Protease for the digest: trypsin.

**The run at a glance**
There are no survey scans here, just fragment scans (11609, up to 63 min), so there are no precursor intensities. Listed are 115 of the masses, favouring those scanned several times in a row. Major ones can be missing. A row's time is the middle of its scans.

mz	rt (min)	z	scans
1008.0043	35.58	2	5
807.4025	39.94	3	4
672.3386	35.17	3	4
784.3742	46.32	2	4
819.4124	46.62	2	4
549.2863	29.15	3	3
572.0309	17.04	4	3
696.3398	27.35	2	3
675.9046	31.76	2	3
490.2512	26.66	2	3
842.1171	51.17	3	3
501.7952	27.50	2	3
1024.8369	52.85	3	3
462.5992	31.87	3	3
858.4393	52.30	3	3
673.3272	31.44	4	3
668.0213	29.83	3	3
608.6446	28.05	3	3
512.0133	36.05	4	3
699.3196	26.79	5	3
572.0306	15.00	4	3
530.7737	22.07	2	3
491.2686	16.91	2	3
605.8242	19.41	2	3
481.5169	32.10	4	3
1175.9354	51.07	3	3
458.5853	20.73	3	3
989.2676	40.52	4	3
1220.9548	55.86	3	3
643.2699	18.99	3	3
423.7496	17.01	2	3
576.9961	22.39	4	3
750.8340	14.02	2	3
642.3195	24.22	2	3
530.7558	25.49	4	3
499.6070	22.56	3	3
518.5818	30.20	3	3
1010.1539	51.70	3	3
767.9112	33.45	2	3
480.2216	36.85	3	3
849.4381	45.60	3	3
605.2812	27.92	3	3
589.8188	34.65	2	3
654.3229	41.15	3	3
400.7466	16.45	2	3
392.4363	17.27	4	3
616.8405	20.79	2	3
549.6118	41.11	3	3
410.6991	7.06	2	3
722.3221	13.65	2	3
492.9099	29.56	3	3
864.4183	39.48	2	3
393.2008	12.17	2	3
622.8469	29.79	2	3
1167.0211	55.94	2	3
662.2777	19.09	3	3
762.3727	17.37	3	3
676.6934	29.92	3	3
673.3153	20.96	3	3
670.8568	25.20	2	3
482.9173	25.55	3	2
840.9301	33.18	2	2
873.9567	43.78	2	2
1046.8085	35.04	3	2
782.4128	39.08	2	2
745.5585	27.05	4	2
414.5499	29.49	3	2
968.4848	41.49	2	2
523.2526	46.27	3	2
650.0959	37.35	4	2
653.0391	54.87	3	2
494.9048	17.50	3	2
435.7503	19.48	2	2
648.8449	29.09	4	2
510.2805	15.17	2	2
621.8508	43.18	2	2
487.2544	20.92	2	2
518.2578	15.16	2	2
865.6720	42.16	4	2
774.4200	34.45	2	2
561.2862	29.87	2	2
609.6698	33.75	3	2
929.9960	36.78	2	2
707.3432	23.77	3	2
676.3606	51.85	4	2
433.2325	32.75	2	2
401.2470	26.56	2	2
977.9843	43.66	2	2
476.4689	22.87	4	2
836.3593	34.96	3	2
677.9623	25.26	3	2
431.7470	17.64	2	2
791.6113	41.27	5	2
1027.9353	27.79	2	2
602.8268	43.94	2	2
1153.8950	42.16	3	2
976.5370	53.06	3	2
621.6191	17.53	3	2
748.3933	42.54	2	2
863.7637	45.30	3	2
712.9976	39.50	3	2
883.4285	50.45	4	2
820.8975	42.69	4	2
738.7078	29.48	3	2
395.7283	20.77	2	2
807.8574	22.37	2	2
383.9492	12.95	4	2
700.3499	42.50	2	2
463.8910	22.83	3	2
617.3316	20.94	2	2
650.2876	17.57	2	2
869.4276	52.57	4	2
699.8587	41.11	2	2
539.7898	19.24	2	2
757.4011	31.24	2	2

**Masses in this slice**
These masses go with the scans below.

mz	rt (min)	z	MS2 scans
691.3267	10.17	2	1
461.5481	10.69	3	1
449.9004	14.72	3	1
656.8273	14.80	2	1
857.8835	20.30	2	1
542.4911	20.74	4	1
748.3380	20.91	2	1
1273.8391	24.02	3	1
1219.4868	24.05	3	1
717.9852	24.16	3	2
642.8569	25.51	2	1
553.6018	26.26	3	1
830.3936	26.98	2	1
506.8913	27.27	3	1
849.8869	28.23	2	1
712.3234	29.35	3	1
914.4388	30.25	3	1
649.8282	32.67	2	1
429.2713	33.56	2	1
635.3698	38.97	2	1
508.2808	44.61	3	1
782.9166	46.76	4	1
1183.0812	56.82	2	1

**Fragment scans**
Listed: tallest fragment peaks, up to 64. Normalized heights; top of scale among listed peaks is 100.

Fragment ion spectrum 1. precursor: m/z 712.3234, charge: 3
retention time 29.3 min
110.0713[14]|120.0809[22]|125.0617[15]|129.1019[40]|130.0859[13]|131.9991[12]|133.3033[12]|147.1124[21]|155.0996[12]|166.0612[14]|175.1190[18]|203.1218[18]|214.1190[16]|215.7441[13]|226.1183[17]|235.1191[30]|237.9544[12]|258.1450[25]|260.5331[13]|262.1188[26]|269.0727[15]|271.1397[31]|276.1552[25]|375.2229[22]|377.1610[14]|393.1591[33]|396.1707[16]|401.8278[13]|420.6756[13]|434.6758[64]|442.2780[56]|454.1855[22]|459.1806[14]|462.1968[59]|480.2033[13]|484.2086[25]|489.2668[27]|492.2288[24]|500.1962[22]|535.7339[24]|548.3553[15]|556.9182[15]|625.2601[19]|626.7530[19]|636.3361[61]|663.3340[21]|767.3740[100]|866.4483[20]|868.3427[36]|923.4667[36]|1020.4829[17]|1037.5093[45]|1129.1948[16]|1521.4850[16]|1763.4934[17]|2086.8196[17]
Peak annotations:
147.11: y1+
276.16: y2+
375.22: y3+
489.27: y4+
636.34: y5+
767.37: y6+
866.45: y7+
923.47: y8+
1037.51: y9+
625.26: b5+
377.16: b6++
868.34: b7+
434.68: b7++
500.20: b8++
129.10: y1-H2O+
130.09: y1-NH3+
258.15: y2-H2O+
1020.48: y9-NH3+
626.75: b11-NH3++
214.12: int VN
262.12: int FN
271.14: int VNG
393.16: int MFN
492.23: int VMFN
110.07: imm H
120.08: imm F
Match: DDKHEQDMVNGVMFNVEK
Estimated probability: 99%
Competing matches: -

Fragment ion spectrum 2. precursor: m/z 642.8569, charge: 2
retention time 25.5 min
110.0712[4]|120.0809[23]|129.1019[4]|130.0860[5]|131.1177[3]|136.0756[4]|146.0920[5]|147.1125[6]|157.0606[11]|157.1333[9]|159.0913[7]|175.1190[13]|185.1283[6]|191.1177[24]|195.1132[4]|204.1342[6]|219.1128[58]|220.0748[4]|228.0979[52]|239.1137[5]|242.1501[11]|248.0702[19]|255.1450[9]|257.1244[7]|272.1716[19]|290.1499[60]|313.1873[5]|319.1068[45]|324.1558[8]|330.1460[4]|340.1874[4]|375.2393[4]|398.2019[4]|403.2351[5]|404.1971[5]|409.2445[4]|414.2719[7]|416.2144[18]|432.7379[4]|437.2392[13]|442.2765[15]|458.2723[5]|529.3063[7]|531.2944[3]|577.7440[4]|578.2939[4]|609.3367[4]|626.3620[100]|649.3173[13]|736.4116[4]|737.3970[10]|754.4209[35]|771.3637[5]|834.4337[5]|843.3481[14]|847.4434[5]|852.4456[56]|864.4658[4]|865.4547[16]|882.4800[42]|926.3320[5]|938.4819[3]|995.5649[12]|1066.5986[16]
Peak annotations:
175.12: y1+
272.17: y2+
458.27: y4+
529.31: y5+
626.36: y6+
754.42: y7+
882.48: y8+
995.56: y9+
1066.60: y10+
219.11: b2+
290.15: b3+
403.24: b4+
531.29: b5+
255.15: y2-NH3+
609.34: y6-NH3+
736.41: y7-H2O+
737.40: y7-NH3+
864.47: y8-H2O+
865.45: y8-NH3+
432.74: y8-H2O++
191.12: a2+
375.24: a4+
157.13: int AL-CO
185.13: int AL
242.15: int LQ
257.12: int QQ
313.19: int ALQ
120.08: imm F
Match: AFALQQPASVPR
Estimated probability: 99%
Competing matches: -

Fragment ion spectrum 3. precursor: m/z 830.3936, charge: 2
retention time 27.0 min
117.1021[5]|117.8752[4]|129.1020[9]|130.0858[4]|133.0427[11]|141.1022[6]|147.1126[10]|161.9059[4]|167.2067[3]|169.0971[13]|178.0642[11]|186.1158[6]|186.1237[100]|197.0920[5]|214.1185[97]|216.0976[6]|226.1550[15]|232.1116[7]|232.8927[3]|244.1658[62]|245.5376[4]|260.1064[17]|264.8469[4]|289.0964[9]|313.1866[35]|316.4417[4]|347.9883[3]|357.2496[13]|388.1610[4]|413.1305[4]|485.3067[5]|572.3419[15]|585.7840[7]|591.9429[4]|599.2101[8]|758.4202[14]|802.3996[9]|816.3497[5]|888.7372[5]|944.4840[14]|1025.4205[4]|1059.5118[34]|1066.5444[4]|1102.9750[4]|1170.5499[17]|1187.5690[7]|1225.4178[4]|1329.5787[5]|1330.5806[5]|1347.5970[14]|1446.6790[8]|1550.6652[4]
Peak annotations:
147.11: y1+
244.17: y2+
357.25: y3+
485.31: y4+
572.34: y5+
758.42: y6+
944.48: y8+
1059.51: y9+
1187.57: y10+
1347.60: y11+
1446.68: y12+
214.12: b2+
313.19: b3+
129.10: y1-H2O+
130.09: y1-NH3+
226.16: y2-H2O+
1170.55: y10-NH3+
1329.58: y11-H2O+
1330.58: y11-NH3+
197.09: b2-NH3+
186.12: a2+
216.10: int SQ
232.11: int VC(cam)-CO
260.11: int VC(cam)
289.10: int C(cam)Q
133.04: imm C(cam)
Match: NVVC(cam)QN(deam)GEWSQLPK
Estimated probability: 99%
Competing matches: -

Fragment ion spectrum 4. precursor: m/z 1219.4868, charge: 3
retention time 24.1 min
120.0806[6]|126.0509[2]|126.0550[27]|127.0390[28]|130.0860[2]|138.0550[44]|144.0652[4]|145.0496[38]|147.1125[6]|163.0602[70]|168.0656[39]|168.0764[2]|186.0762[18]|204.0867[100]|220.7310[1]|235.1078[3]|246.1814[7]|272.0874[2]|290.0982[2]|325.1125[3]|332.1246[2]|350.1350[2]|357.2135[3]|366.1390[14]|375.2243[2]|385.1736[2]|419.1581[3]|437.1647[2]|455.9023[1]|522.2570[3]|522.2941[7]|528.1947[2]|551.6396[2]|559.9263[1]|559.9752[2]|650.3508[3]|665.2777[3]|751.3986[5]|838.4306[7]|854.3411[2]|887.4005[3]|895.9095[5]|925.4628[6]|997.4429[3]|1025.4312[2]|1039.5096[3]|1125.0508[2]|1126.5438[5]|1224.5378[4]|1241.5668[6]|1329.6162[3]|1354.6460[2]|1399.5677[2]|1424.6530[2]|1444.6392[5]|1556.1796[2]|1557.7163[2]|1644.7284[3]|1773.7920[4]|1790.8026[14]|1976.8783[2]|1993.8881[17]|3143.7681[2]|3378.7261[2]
Peak annotations:
147.11: y1+
246.18: y2+
375.22: y3+
522.29: y4+
650.35: y5+
751.40: y6+
838.43: y7+
925.46: y8+
1039.51: y9+
1126.54: y10+
1241.57: y11+
1354.65: y12+
235.11: b2+
350.14: b3+
437.16: b4+
665.28: b6+
130.09: y1-NH3+
357.21: y3-H2O+
1224.54: y11-NH3+
1424.65: y13-NH3+
332.12: b3-H2O+
419.16: b4-H2O+
1399.57: b13-NH3+
138.06: ox HexNAc fragment
144.07: ox HexNAc fragment
168.07: ox HexNAc-2H2O
186.08: ox HexNAc-H2O
204.09: ox HexNAc
366.14: ox HexHexNAc
528.19: ox Hex2HexNAc
895.91: Y0++
997.44: Y1++
1790.80: Y0+
1993.89: Y1+
272.09: int SDS-H2O
290.10: int SDS
120.08: imm F
Match: FSDSLDSN(HexNAc2Hex9)SSTQFEVK via the M+1 peak
Estimated probability: 90%
Competing matches: -

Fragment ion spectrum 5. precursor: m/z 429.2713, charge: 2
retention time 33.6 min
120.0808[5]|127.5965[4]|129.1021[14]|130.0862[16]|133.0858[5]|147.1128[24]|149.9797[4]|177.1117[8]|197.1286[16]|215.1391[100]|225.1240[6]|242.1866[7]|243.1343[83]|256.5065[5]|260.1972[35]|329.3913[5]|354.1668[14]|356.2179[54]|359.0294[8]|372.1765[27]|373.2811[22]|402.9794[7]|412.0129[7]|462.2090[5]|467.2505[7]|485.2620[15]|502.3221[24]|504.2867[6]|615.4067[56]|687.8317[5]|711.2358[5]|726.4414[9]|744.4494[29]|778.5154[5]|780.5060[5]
Peak annotations:
147.11: y1+
260.20: y2+
373.28: y3+
502.32: y4+
615.41: y5+
744.45: y6+
243.13: b2+
356.22: b3+
485.26: b4+
129.10: y1-H2O+
130.09: y1-NH3+
242.19: y2-H2O+
726.44: y6-H2O+
225.12: b2-H2O+
467.25: b4-H2O+
215.14: a2+
354.17: int EIE-H2O
372.18: int EIE
Match: LEIELLK
Estimated probability: 99%
Competing matches: -

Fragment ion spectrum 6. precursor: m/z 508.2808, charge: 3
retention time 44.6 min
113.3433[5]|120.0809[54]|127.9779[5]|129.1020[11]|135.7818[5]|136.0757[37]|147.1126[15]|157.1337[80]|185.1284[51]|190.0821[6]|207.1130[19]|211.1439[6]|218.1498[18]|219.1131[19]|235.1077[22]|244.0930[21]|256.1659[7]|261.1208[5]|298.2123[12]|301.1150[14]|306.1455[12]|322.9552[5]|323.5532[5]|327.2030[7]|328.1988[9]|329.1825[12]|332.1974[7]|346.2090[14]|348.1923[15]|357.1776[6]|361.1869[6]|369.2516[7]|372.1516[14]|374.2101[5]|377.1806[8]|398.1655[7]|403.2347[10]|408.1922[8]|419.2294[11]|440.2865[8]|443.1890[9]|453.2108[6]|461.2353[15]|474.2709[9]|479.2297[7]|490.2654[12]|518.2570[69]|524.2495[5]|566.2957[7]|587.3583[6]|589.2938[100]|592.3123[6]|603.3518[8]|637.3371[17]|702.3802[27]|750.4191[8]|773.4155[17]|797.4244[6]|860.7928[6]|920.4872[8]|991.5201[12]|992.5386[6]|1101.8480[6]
Peak annotations:
147.11: y1+
218.15: y2+
346.21: y3+
461.24: y4+
518.26: y5+
589.29: y6+
702.38: y7+
773.42: y8+
920.49: y9+
991.52: y10+
185.13: b2+
298.21: b3+
369.25: b4+
603.35: b6+
750.42: b7+
129.10: y1-H2O+
328.20: y3-H2O+
329.18: y3-NH3+
157.13: a2+
207.11: int AY-CO
219.11: int AF
235.11: int AY
244.09: int DQ
256.17: int ALA
301.12: int GDQ
306.15: int AYA
332.20: int FAL
348.19: int LAY
357.18: int LAGD
372.15: int AGDQ
403.23: int AFAL
419.23: int LAYA
453.21: int AYAF
120.08: imm F
136.08: imm Y
Match: ALLAYAFALAGDQAK
Estimated probability: 99%
Competing matches: -

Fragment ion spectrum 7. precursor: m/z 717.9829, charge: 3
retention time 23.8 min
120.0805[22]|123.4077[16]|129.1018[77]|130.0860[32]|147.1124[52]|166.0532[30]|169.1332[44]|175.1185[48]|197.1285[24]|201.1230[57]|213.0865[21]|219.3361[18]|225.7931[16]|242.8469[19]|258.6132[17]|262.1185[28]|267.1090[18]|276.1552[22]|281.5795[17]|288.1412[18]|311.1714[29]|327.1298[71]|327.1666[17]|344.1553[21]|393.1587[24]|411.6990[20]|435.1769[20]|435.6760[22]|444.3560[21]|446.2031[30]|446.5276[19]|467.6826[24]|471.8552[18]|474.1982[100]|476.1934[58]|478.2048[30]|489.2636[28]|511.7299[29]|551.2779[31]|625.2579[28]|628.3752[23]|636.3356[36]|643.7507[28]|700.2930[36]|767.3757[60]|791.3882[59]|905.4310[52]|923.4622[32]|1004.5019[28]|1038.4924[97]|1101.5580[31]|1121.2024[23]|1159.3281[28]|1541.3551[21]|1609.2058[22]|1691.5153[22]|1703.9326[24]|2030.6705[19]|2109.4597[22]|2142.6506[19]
Compared with scan 1, the neutral mass is about 16.98 Da heavier. The peaks in common include that scan's b5+, y1+, y2+, y4+, y5+, y6+ and y8+.
Peak annotations:
147.11: y1+
276.16: y2+
489.26: y4+
636.34: y5+
767.38: y6+
923.46: y8+
1038.49: y9+
625.26: b5+
643.75: b11++
129.10: y1-H2O+
130.09: y1-NH3+
478.20: b4-H2O+
393.16: int MFN
120.08: imm F
Match: DDKHEQDM(ox)VN(deam)GVMFNVEK
Estimated probability: 90%
Competing matches: -

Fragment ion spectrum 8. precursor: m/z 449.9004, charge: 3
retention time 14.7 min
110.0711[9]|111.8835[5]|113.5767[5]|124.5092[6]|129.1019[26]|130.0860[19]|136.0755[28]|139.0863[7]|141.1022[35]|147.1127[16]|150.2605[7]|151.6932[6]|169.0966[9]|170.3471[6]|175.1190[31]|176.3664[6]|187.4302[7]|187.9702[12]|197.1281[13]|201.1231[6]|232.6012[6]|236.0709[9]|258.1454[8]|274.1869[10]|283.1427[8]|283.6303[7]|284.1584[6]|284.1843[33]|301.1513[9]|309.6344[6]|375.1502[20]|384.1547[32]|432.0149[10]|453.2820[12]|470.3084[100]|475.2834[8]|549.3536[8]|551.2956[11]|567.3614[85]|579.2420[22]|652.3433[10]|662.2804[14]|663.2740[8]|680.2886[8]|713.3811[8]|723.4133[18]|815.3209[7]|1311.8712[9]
Peak annotations:
175.12: y1+
274.19: y2+
470.31: y4+
567.36: y5+
284.18: y5++
301.15: b2+
579.24: b4+
680.29: b5+
453.28: y4-NH3+
283.14: b2-H2O+
662.28: b5-H2O+
197.13: int PV
136.08: imm Y
Match: KD(cam)YDTTPPVVR
Estimated probability: 40%
Competing matches: (cam)-KDYDTTPPVVR, 25%; K(cam)DYDTTPPVVR, 5%
Positional isomers that this scan does not fully resolve.

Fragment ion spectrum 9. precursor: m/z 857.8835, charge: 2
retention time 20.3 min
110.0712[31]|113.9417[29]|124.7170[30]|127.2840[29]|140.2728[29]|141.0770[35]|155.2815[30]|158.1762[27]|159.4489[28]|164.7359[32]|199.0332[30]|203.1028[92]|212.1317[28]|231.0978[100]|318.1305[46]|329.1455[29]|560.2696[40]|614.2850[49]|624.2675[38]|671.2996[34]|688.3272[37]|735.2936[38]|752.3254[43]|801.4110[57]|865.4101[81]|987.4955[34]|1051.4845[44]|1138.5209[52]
Peak annotations:
624.27: y5+
752.33: y6+
865.41: y7+
1051.48: y8+
1138.52: y9+
231.10: b2+
318.13: b3+
560.27: y5-CH4SO+
688.33: y6-CH4SO+
735.29: y6-NH3+
801.41: y7-CH4SO+
987.50: y8-CH4SO+
203.10: a2+
Match: TESSTASWIQNM(ox)DTK
Estimated probability: 99%
Competing matches: -

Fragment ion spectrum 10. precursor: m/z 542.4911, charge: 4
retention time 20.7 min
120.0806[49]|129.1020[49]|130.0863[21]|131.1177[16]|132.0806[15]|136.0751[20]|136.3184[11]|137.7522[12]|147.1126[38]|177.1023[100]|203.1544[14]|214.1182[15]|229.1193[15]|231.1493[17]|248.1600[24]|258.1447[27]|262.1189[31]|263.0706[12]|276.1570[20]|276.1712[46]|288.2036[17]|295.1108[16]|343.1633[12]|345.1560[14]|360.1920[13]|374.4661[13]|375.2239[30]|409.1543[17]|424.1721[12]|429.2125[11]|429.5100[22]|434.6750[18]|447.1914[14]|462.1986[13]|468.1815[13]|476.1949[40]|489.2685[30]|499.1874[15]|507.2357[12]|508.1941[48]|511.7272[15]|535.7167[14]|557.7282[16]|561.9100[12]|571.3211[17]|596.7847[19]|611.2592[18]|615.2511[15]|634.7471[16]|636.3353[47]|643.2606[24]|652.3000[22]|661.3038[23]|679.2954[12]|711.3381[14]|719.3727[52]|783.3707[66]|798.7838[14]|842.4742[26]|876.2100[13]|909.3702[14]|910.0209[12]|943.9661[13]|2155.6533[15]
Relative to scan 7, the neutral mass is about 15.01 Da heavier. Recurring here: that scan's y1+, y2+, y4+ and y5+.
Peak annotations:
147.11: y1+
276.16: y2+
375.22: y3+
489.27: y4+
636.34: y5+
783.37: y6+
434.68: b7++
508.19: b8++
557.73: b9++
643.26: b11++
462.20: b12+++
129.10: y1-H2O+
130.09: y1-NH3+
258.14: y2-H2O+
719.37: y6-CH4SO+
499.19: b8-H2O++
634.75: b11-NH3++
343.16: int NVE
409.15: int M(ox)FN
120.08: imm F
Match: DDKHEQDM(ox)VNGVM(ox)FNVEK
Estimated probability: 99%
Competing matches: -

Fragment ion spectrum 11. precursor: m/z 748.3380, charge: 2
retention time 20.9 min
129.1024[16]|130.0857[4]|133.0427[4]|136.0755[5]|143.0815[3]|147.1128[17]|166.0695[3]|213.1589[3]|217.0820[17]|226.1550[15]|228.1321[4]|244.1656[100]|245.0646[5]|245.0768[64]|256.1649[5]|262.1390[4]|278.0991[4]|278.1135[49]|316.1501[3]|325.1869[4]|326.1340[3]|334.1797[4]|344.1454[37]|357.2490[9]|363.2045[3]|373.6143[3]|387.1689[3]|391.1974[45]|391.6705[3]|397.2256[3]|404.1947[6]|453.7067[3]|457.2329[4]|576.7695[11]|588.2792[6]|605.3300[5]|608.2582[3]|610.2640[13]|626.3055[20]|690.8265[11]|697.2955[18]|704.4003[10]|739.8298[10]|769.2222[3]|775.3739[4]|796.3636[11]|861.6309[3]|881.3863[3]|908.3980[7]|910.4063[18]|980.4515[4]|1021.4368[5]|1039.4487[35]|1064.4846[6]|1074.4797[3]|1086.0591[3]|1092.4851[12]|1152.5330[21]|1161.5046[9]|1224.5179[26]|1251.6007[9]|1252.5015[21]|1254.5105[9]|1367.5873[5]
Peak annotations: no ion series assigned
Match: unknown

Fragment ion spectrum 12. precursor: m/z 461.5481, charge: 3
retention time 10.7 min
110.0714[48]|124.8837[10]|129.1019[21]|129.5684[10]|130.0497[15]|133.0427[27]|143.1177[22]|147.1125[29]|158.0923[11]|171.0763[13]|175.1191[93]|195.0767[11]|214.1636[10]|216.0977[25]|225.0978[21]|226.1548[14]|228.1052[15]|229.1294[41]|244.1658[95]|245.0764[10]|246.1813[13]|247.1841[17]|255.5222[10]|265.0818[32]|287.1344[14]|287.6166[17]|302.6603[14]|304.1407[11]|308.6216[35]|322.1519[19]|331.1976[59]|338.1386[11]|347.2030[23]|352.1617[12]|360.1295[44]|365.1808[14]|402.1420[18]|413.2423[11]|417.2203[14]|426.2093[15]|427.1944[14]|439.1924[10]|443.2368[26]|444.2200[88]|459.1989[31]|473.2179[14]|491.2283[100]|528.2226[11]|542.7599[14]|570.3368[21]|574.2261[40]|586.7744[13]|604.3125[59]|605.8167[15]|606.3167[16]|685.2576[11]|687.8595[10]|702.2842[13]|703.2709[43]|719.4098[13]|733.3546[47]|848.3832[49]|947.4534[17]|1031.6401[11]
Peak annotations:
147.11: y1+
244.17: y2+
331.20: y3+
491.23: y4+
604.31: y5+
302.66: y5++
733.35: y6+
848.38: y7+
947.45: y8+
542.76: y9++
129.10: y1-H2O+
226.15: y2-H2O+
473.22: y4-H2O+
195.08: b2-NH3+
304.14: int PSH-H2O
322.15: int PSH
352.16: int HVN(deam)
439.19: int SHVN(deam)
110.07: imm H
133.04: imm C(cam)
Match: NPSHVN(deam)ELC(cam)SPK
Estimated probability: 90%
Competing matches: -

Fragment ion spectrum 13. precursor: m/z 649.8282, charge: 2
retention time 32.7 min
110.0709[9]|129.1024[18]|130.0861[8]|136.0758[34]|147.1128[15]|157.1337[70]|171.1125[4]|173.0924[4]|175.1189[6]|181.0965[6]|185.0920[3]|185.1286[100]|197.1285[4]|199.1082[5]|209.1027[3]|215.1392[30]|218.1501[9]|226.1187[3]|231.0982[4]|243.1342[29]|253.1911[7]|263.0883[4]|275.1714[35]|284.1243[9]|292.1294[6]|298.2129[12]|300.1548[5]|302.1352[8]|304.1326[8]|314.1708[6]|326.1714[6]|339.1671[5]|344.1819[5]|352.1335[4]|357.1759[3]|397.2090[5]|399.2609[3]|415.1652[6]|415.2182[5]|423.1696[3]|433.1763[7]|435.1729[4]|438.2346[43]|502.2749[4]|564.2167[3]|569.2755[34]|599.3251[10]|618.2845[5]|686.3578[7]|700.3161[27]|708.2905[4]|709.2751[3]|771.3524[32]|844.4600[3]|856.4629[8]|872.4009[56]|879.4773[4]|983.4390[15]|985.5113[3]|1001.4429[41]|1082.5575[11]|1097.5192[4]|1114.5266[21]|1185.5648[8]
Peak annotations:
147.11: y1+
218.15: y2+
275.17: y3+
438.23: y4+
569.28: y5+
700.32: y6+
771.35: y7+
872.40: y8+
1001.44: y9+
1114.53: y10+
1185.56: y11+
185.13: b2+
298.21: b3+
129.10: y1-H2O+
130.09: y1-NH3+
983.44: y9-H2O+
157.13: a2+
173.09: int TA
215.14: int LE-CO
231.10: int ET
243.13: int LE
263.09: int MM
284.12: int ETA-H2O
292.13: int YGA
302.14: int ETA
304.13: int TAM
314.17: int ALE
326.17: int LET-H2O
344.18: int LET
352.13: int MYG
415.22: int ALET
423.17: int MYGA
433.18: int ETAM
435.17: int TAMM
136.08: imm Y
Match: LALETAMMYGAK
Estimated probability: 99%
Competing matches: -
Probably co-isolated: LPTTLELGHC(cam)IIHAENDDKPEGLSPNVNR (5+), giving y1+ 175.12, y4+ 502.27, y5+ 599.33, y6+ 686.36, y8+ 856.46, y9+ 985.51, y10+ 1082.56

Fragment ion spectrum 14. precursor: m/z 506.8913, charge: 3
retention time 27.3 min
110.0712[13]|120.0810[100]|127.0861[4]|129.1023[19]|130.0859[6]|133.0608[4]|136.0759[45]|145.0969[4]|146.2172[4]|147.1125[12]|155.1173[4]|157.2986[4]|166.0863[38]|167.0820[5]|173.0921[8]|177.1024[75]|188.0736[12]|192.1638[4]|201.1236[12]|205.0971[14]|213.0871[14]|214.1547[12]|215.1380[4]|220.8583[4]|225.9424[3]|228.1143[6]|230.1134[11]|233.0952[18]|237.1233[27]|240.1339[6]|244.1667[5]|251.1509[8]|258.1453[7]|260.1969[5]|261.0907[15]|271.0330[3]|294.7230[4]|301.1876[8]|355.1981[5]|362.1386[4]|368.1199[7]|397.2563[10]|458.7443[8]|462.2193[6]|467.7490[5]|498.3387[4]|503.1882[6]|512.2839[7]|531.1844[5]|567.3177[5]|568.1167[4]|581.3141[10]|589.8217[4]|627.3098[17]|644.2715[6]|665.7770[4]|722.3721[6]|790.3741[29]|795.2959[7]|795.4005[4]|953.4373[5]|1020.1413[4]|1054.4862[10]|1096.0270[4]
Peak annotations:
147.11: y1+
260.20: y2+
397.26: y3+
512.28: y4+
627.31: y5+
790.37: y6+
953.44: y7+
1054.49: y8+
205.10: b2+
129.10: y1-H2O+
130.09: y1-NH3+
177.10: a2+
233.10: int ME-CO
251.15: int HL
261.09: int ME
362.14: int MET
368.12: int DDH
531.18: int YDDH
110.07: imm H
120.08: imm F
136.08: imm Y
Match: GFMETYYDDHLK
Estimated probability: 99%
Competing matches: -

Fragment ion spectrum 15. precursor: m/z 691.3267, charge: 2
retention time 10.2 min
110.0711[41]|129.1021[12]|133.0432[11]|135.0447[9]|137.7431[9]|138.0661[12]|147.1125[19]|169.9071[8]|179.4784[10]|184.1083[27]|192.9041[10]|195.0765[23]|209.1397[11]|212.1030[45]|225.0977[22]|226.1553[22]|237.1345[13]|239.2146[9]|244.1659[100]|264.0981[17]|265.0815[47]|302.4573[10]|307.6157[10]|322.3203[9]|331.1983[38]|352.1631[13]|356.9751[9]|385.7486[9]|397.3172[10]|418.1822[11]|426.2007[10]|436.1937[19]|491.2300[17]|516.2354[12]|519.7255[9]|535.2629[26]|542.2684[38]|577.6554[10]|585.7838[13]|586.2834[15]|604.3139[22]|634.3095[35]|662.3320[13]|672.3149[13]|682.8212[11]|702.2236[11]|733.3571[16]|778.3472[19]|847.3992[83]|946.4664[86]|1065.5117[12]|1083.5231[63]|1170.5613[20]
Against scan 12, this peptide measures about 0.98 Da lighter. Shared peaks include scan 12's y1+, y2+, y3+, y4+, y5+ and y6+. Moved by the same mass, divided by the ion's charge: that scan's y7+ to 847.40, y8+ to 946.47, y9++ to 542.27.
Peak annotations:
147.11: y1+
244.17: y2+
331.20: y3+
491.23: y4+
604.31: y5+
733.36: y6+
847.40: y7+
946.47: y8+
1083.52: y9+
542.27: y9++
1170.56: y10+
585.78: y10++
634.31: y11++
212.10: b2+
436.19: b4+
535.26: b5+
778.35: b7+
129.10: y1-H2O+
226.16: y2-H2O+
1065.51: y9-H2O+
195.08: b2-NH3+
418.18: b4-H2O+
184.11: a2+
682.82: prec-NH3++
209.14: int HV-CO
225.10: int SH
237.13: int HV
110.07: imm H
133.04: imm C(cam)
586.28: y10++ isotope
Match: NPSHVNELC(cam)SPK
Estimated probability: 90%
Competing matches: -

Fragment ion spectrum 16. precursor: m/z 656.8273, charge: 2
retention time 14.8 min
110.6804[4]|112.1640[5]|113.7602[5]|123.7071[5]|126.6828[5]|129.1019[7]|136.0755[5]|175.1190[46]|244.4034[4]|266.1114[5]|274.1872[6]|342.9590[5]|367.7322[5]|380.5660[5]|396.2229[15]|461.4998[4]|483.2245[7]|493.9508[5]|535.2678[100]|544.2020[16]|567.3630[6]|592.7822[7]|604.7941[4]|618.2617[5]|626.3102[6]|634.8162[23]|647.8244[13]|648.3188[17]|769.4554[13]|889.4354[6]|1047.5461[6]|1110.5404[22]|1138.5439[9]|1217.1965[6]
Peak annotations:
175.12: y1+
274.19: y2+
567.36: y5+
769.46: y7+
1047.55: y9+
592.78: y10++
266.11: b2+
544.20: b4+
1138.54: b10+
1110.54: a10+
647.82: prec-H2O++
648.32: prec-NH3++
136.08: imm Y
Match: KDYDTTPPVVR + a sodium ion in place of a proton (+21.982 Da) (site open)
Estimated probability: 90%
Competing matches: -

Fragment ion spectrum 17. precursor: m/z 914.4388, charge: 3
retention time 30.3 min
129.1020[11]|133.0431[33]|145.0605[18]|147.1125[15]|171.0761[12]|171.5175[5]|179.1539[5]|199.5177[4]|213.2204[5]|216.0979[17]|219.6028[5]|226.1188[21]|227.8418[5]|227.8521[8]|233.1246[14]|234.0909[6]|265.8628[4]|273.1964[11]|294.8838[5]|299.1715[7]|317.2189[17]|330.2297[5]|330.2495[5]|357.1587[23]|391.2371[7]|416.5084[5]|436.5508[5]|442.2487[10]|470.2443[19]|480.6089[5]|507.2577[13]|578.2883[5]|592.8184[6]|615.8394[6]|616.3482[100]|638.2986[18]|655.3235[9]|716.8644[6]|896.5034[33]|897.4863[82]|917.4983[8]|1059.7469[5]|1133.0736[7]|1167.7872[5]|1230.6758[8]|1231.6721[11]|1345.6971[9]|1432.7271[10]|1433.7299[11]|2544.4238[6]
Peak annotations:
147.11: y1+
317.22: y3+
917.50: y9+
1230.68: y12+
615.84: y12++
1345.70: y13+
1432.73: y14+
716.86: y14++
1133.07: y23++
145.06: b2+
216.10: b3+
129.10: y1-H2O+
133.04: imm C(cam)
1231.67: y12+ isotope
1433.73: y14+ isotope
Match: SGAC(cam)TGGGQFSVSLSN(deam)GKQDSEGIVAVK
Estimated probability: 90%
Competing matches: -

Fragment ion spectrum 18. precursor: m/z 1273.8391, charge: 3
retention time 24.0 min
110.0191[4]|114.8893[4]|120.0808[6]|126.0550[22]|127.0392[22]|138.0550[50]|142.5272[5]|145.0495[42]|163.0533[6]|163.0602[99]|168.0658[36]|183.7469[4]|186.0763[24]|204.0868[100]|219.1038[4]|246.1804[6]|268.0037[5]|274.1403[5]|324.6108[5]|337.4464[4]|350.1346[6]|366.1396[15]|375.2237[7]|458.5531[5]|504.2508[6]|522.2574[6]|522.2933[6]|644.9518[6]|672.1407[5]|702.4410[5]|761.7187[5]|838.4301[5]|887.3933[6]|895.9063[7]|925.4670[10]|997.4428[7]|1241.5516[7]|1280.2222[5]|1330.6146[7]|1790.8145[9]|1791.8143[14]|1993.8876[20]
Peak annotations:
246.18: y2+
375.22: y3+
522.29: y4+
838.43: y7+
925.47: y8+
1241.55: y11+
350.13: b3+
138.06: ox HexNAc fragment
168.07: ox HexNAc-2H2O
186.08: ox HexNAc-H2O
204.09: ox HexNAc
366.14: ox HexHexNAc
895.91: Y0++
997.44: Y1++
1790.81: Y0+
1993.89: Y1+
120.08: imm F
1791.81: Y0+ isotope
Match: FSDSLDSN(HexNAc2Hex10)SSTQFEVK via the M+2 peak
Estimated probability: 90%
Competing matches: -

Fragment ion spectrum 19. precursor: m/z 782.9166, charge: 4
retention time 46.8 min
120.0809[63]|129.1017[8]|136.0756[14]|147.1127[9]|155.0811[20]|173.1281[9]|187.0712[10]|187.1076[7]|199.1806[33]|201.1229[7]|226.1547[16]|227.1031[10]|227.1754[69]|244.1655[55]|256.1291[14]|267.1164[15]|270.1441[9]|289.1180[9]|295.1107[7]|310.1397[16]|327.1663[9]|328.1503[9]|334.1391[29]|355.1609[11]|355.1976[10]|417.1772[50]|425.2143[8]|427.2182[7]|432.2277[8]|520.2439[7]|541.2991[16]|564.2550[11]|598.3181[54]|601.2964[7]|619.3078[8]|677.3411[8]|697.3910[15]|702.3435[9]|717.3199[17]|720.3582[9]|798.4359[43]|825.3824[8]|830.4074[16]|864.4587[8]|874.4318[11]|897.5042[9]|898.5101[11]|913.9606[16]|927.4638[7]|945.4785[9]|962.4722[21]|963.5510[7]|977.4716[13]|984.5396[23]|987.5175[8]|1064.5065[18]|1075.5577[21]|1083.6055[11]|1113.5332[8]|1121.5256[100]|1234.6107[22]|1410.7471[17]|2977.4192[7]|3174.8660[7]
Peak annotations:
147.11: y1+
244.17: y2+
187.11: y3++
541.30: y5+
598.32: y6+
697.39: y7+
798.44: y8+
897.50: y9+
984.54: y10+
1083.61: y11+
1410.75: y14+
913.96: y18++
227.18: b2+
129.10: y1-H2O+
226.15: y2-H2O+
355.20: y3-H2O+
427.22: y4-NH3+
199.18: a2+
155.08: int PG
173.13: int TV-CO
201.12: int TV
227.10: int PE
256.13: int PGT
270.14: int TAP
310.14: int PET-H2O
327.17: int TAPG
328.15: int PET
355.16: int GPAE
417.18: int PGFD
520.24: int PGTYT
619.31: int PGTYTV
120.08: imm F
136.08: imm Y
Match: LLLPGTYTVTATAPGFDPETVSVTVGPAEPK
Estimated probability: 90%
Competing matches: -

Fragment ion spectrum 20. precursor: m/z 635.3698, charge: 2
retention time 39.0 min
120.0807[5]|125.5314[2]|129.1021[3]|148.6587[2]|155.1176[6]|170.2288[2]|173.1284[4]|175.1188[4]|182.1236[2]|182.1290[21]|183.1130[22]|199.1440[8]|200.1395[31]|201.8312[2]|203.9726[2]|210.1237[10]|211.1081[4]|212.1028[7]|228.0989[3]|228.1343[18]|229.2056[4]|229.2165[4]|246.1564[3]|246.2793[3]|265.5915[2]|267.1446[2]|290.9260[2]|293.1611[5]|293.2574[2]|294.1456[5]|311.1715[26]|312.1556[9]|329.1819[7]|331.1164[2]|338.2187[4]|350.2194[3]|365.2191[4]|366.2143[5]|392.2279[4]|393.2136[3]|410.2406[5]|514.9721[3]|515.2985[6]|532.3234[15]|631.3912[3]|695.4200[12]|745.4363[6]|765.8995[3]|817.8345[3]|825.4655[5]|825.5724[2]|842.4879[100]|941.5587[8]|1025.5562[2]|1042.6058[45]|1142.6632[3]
Peak annotations:
532.32: y4+
631.39: y5+
745.44: y6+
842.49: y7+
941.56: y8+
1042.61: y9+
228.13: b2+
329.18: b3+
515.30: y4-NH3+
825.47: y7-NH3+
210.12: b2-H2O+
211.11: b2-NH3+
311.17: b3-H2O+
312.16: b3-NH3+
410.24: b4-H2O+
200.14: a2+
212.10: int PN
120.08: imm F
Match: QVTVPNVPIRF
Estimated probability: 99%
Competing matches: -

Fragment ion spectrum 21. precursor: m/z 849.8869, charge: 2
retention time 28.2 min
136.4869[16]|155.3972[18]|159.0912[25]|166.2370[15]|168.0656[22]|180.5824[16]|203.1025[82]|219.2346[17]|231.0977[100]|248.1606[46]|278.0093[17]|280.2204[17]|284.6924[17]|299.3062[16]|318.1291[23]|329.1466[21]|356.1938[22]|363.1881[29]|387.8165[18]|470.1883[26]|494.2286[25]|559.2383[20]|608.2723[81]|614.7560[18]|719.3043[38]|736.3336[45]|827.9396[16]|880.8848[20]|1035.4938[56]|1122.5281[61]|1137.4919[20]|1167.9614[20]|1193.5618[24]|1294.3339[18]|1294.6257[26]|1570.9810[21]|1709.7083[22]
Against scan 9, this peptide measures about 15.99 Da lighter. Recurring here: that scan's b2+ and b3+. Moved by the same mass: scan 9's y5+ to 608.27, y6+ to 736.33, y8+ to 1035.49, y9+ to 1122.53.
Peak annotations:
248.16: y2+
363.19: y3+
494.23: y4+
608.27: y5+
736.33: y6+
1035.49: y8+
1122.53: y9+
1193.56: y10+
231.10: b2+
318.13: b3+
719.30: y6-NH3+
559.24: b6-H2O+
203.10: a2+
356.19: int IQN
159.09: imm W
Match: TESSTASWIQNMDTK
Estimated probability: 99%
Competing matches: -

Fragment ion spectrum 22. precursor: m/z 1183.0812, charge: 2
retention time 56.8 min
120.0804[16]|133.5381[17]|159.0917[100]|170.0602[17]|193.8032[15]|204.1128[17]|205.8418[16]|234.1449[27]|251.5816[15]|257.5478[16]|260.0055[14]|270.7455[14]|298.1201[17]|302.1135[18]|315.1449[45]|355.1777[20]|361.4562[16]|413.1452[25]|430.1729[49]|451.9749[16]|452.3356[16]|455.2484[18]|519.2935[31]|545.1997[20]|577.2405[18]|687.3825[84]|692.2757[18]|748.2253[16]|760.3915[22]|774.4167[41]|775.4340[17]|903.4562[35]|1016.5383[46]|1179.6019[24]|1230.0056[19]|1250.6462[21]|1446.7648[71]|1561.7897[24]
Peak annotations:
234.14: y2+
519.29: y4+
687.38: y6+
774.42: y7+
903.46: y8+
1016.54: y9+
1179.60: y10+
1250.65: y11+
1446.76: y13+
577.24: b4+
302.11: int DW
315.14: int WQ
355.18: int PAW
430.17: int DWQ
545.20: int DWQD
120.08: imm F
159.09: imm W
Match: FDWQDLNPVAYIESPAWVSK
Estimated probability: 99%
Competing matches: -

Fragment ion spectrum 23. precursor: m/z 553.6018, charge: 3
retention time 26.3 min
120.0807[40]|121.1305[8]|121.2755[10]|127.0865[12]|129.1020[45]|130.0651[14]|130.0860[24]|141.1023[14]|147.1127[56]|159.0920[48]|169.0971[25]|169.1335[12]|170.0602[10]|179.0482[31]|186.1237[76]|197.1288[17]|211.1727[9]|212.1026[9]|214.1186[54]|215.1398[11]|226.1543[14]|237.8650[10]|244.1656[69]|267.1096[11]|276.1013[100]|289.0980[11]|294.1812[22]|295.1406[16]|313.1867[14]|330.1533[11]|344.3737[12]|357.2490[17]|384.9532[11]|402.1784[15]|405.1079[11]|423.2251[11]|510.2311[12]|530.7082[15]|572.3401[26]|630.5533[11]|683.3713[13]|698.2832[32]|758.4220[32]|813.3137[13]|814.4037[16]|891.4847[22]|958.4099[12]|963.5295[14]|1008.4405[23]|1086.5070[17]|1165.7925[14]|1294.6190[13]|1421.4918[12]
Against scan 3, this peptide measures about 0.99 Da lighter. Recurring here: scan 3's b2+, b3+, y1+, y2+, y3+, y5+ and y6+.
Peak annotations:
147.11: y1+
244.17: y2+
357.25: y3+
572.34: y5+
758.42: y6+
214.12: b2+
313.19: b3+
129.10: y1-H2O+
130.09: y1-NH3+
226.15: y2-H2O+
186.12: a2+
402.18: int WSQ
159.09: imm W
Match: NVVC(cam)QNGEWSQLPK
Estimated probability: 99%
Competing matches: -

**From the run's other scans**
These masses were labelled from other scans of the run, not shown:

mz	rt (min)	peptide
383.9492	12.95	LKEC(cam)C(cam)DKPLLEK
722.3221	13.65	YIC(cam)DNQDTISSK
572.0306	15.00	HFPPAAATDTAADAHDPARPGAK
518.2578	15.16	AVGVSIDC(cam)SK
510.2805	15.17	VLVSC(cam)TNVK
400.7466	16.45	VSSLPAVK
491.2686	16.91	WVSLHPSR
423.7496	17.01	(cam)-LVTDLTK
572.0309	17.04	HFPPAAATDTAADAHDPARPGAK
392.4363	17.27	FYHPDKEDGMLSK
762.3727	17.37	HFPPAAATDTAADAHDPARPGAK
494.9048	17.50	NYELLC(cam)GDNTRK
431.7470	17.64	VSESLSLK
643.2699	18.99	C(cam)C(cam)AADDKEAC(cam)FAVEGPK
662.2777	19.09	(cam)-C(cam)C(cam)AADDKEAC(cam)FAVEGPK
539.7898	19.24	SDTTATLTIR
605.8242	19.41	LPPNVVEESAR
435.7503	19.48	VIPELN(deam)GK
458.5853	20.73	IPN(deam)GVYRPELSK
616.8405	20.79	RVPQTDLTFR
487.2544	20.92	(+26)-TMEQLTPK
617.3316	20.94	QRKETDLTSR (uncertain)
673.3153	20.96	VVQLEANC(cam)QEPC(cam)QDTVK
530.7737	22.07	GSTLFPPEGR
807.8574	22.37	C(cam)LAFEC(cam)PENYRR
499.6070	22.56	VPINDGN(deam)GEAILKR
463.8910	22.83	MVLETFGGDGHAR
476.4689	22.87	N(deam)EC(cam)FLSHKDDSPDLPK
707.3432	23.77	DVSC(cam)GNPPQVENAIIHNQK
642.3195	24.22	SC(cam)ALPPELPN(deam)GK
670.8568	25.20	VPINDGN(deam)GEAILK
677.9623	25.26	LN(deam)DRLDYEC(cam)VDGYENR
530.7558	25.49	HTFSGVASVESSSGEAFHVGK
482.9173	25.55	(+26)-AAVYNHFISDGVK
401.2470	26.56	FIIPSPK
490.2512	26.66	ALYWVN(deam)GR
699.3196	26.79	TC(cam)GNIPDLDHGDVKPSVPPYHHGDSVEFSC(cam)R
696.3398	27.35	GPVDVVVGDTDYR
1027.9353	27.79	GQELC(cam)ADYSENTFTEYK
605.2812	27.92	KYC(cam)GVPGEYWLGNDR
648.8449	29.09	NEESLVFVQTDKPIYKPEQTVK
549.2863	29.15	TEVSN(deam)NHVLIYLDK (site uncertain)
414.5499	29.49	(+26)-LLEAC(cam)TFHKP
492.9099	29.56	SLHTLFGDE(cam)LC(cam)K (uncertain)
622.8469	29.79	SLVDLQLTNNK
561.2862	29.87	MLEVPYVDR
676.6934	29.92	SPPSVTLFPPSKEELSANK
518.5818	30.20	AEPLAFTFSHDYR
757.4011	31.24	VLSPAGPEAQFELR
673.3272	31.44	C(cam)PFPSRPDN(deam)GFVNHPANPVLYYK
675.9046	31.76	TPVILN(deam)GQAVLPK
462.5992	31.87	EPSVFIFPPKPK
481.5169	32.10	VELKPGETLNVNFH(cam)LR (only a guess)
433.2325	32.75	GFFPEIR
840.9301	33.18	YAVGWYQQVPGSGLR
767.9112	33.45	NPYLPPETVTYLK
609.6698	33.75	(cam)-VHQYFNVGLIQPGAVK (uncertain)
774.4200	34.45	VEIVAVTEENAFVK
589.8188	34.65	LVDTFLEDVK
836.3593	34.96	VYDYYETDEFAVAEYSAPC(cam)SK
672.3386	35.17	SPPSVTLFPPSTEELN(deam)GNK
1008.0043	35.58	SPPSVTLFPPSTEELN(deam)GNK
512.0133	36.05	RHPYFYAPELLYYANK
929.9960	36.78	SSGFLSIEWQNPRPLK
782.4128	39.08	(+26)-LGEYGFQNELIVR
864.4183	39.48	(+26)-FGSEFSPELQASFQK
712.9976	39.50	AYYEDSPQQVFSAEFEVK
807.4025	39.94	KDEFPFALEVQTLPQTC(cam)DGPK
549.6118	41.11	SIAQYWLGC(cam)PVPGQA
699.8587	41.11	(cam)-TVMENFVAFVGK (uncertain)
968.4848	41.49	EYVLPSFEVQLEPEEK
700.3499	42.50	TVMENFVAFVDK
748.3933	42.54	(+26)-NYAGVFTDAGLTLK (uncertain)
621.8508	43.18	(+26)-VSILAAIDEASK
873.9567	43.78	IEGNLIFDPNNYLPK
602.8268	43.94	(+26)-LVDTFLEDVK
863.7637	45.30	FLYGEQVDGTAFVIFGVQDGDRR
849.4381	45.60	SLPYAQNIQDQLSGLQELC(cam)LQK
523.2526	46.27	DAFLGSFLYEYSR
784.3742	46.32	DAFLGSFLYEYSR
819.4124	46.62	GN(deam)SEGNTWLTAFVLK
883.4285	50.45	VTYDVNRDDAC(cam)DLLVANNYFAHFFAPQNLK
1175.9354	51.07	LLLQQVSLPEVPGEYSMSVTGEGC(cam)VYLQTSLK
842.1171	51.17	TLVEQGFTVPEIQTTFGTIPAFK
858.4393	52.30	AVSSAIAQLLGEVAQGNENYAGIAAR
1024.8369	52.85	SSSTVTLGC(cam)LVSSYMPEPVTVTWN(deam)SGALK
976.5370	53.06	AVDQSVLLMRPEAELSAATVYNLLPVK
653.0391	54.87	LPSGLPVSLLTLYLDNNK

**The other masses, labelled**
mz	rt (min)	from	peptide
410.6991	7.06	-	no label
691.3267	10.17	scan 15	NPSHVNELC(cam)SPK
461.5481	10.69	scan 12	NPSHVN(deam)ELC(cam)SPK
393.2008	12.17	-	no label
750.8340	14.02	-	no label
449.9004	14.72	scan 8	KD(cam)YDTTPPVVR (only a guess)
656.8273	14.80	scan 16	KDYDTTPPVVR + a sodium ion in place of a proton (+21.982 Da) (site open)
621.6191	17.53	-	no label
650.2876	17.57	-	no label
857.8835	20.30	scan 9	TESSTASWIQNM(ox)DTK
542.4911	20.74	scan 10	DDKHEQDM(ox)VNGVM(ox)FNVEK
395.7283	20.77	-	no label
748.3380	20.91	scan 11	no label
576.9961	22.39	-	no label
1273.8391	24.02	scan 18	FSDSLDSN(HexNAc2Hex10)SSTQFEVK via the M+2 peak
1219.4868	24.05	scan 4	FSDSLDSN(HexNAc2Hex9)SSTQFEVK via the M+1 peak
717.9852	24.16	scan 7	DDKHEQDM(ox)VN(deam)GVMFNVEK
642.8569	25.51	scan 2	AFALQQPASVPR
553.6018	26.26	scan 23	NVVC(cam)QNGEWSQLPK
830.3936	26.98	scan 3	NVVC(cam)QN(deam)GEWSQLPK
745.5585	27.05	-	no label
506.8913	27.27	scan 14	GFMETYYDDHLK
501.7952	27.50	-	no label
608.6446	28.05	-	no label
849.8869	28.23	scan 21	TESSTASWIQNMDTK
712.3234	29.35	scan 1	DDKHEQDMVNGVMFNVEK
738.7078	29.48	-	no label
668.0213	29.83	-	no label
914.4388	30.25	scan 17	SGAC(cam)TGGGQFSVSLSN(deam)GKQDSEGIVAVK
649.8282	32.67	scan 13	LALETAMMYGAK
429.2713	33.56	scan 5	LEIELLK
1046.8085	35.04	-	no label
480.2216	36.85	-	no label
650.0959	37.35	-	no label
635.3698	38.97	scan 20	QVTVPNVPIRF
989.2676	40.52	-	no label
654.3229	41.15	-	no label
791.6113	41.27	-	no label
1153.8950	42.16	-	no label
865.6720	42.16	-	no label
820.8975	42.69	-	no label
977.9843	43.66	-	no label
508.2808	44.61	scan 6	ALLAYAFALAGDQAK
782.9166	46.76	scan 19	LLLPGTYTVTATAPGFDPETVSVTVGPAEPK
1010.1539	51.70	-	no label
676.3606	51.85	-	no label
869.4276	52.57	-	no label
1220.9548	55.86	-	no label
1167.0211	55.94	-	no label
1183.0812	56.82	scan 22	FDWQDLNPVAYIESPAWVSK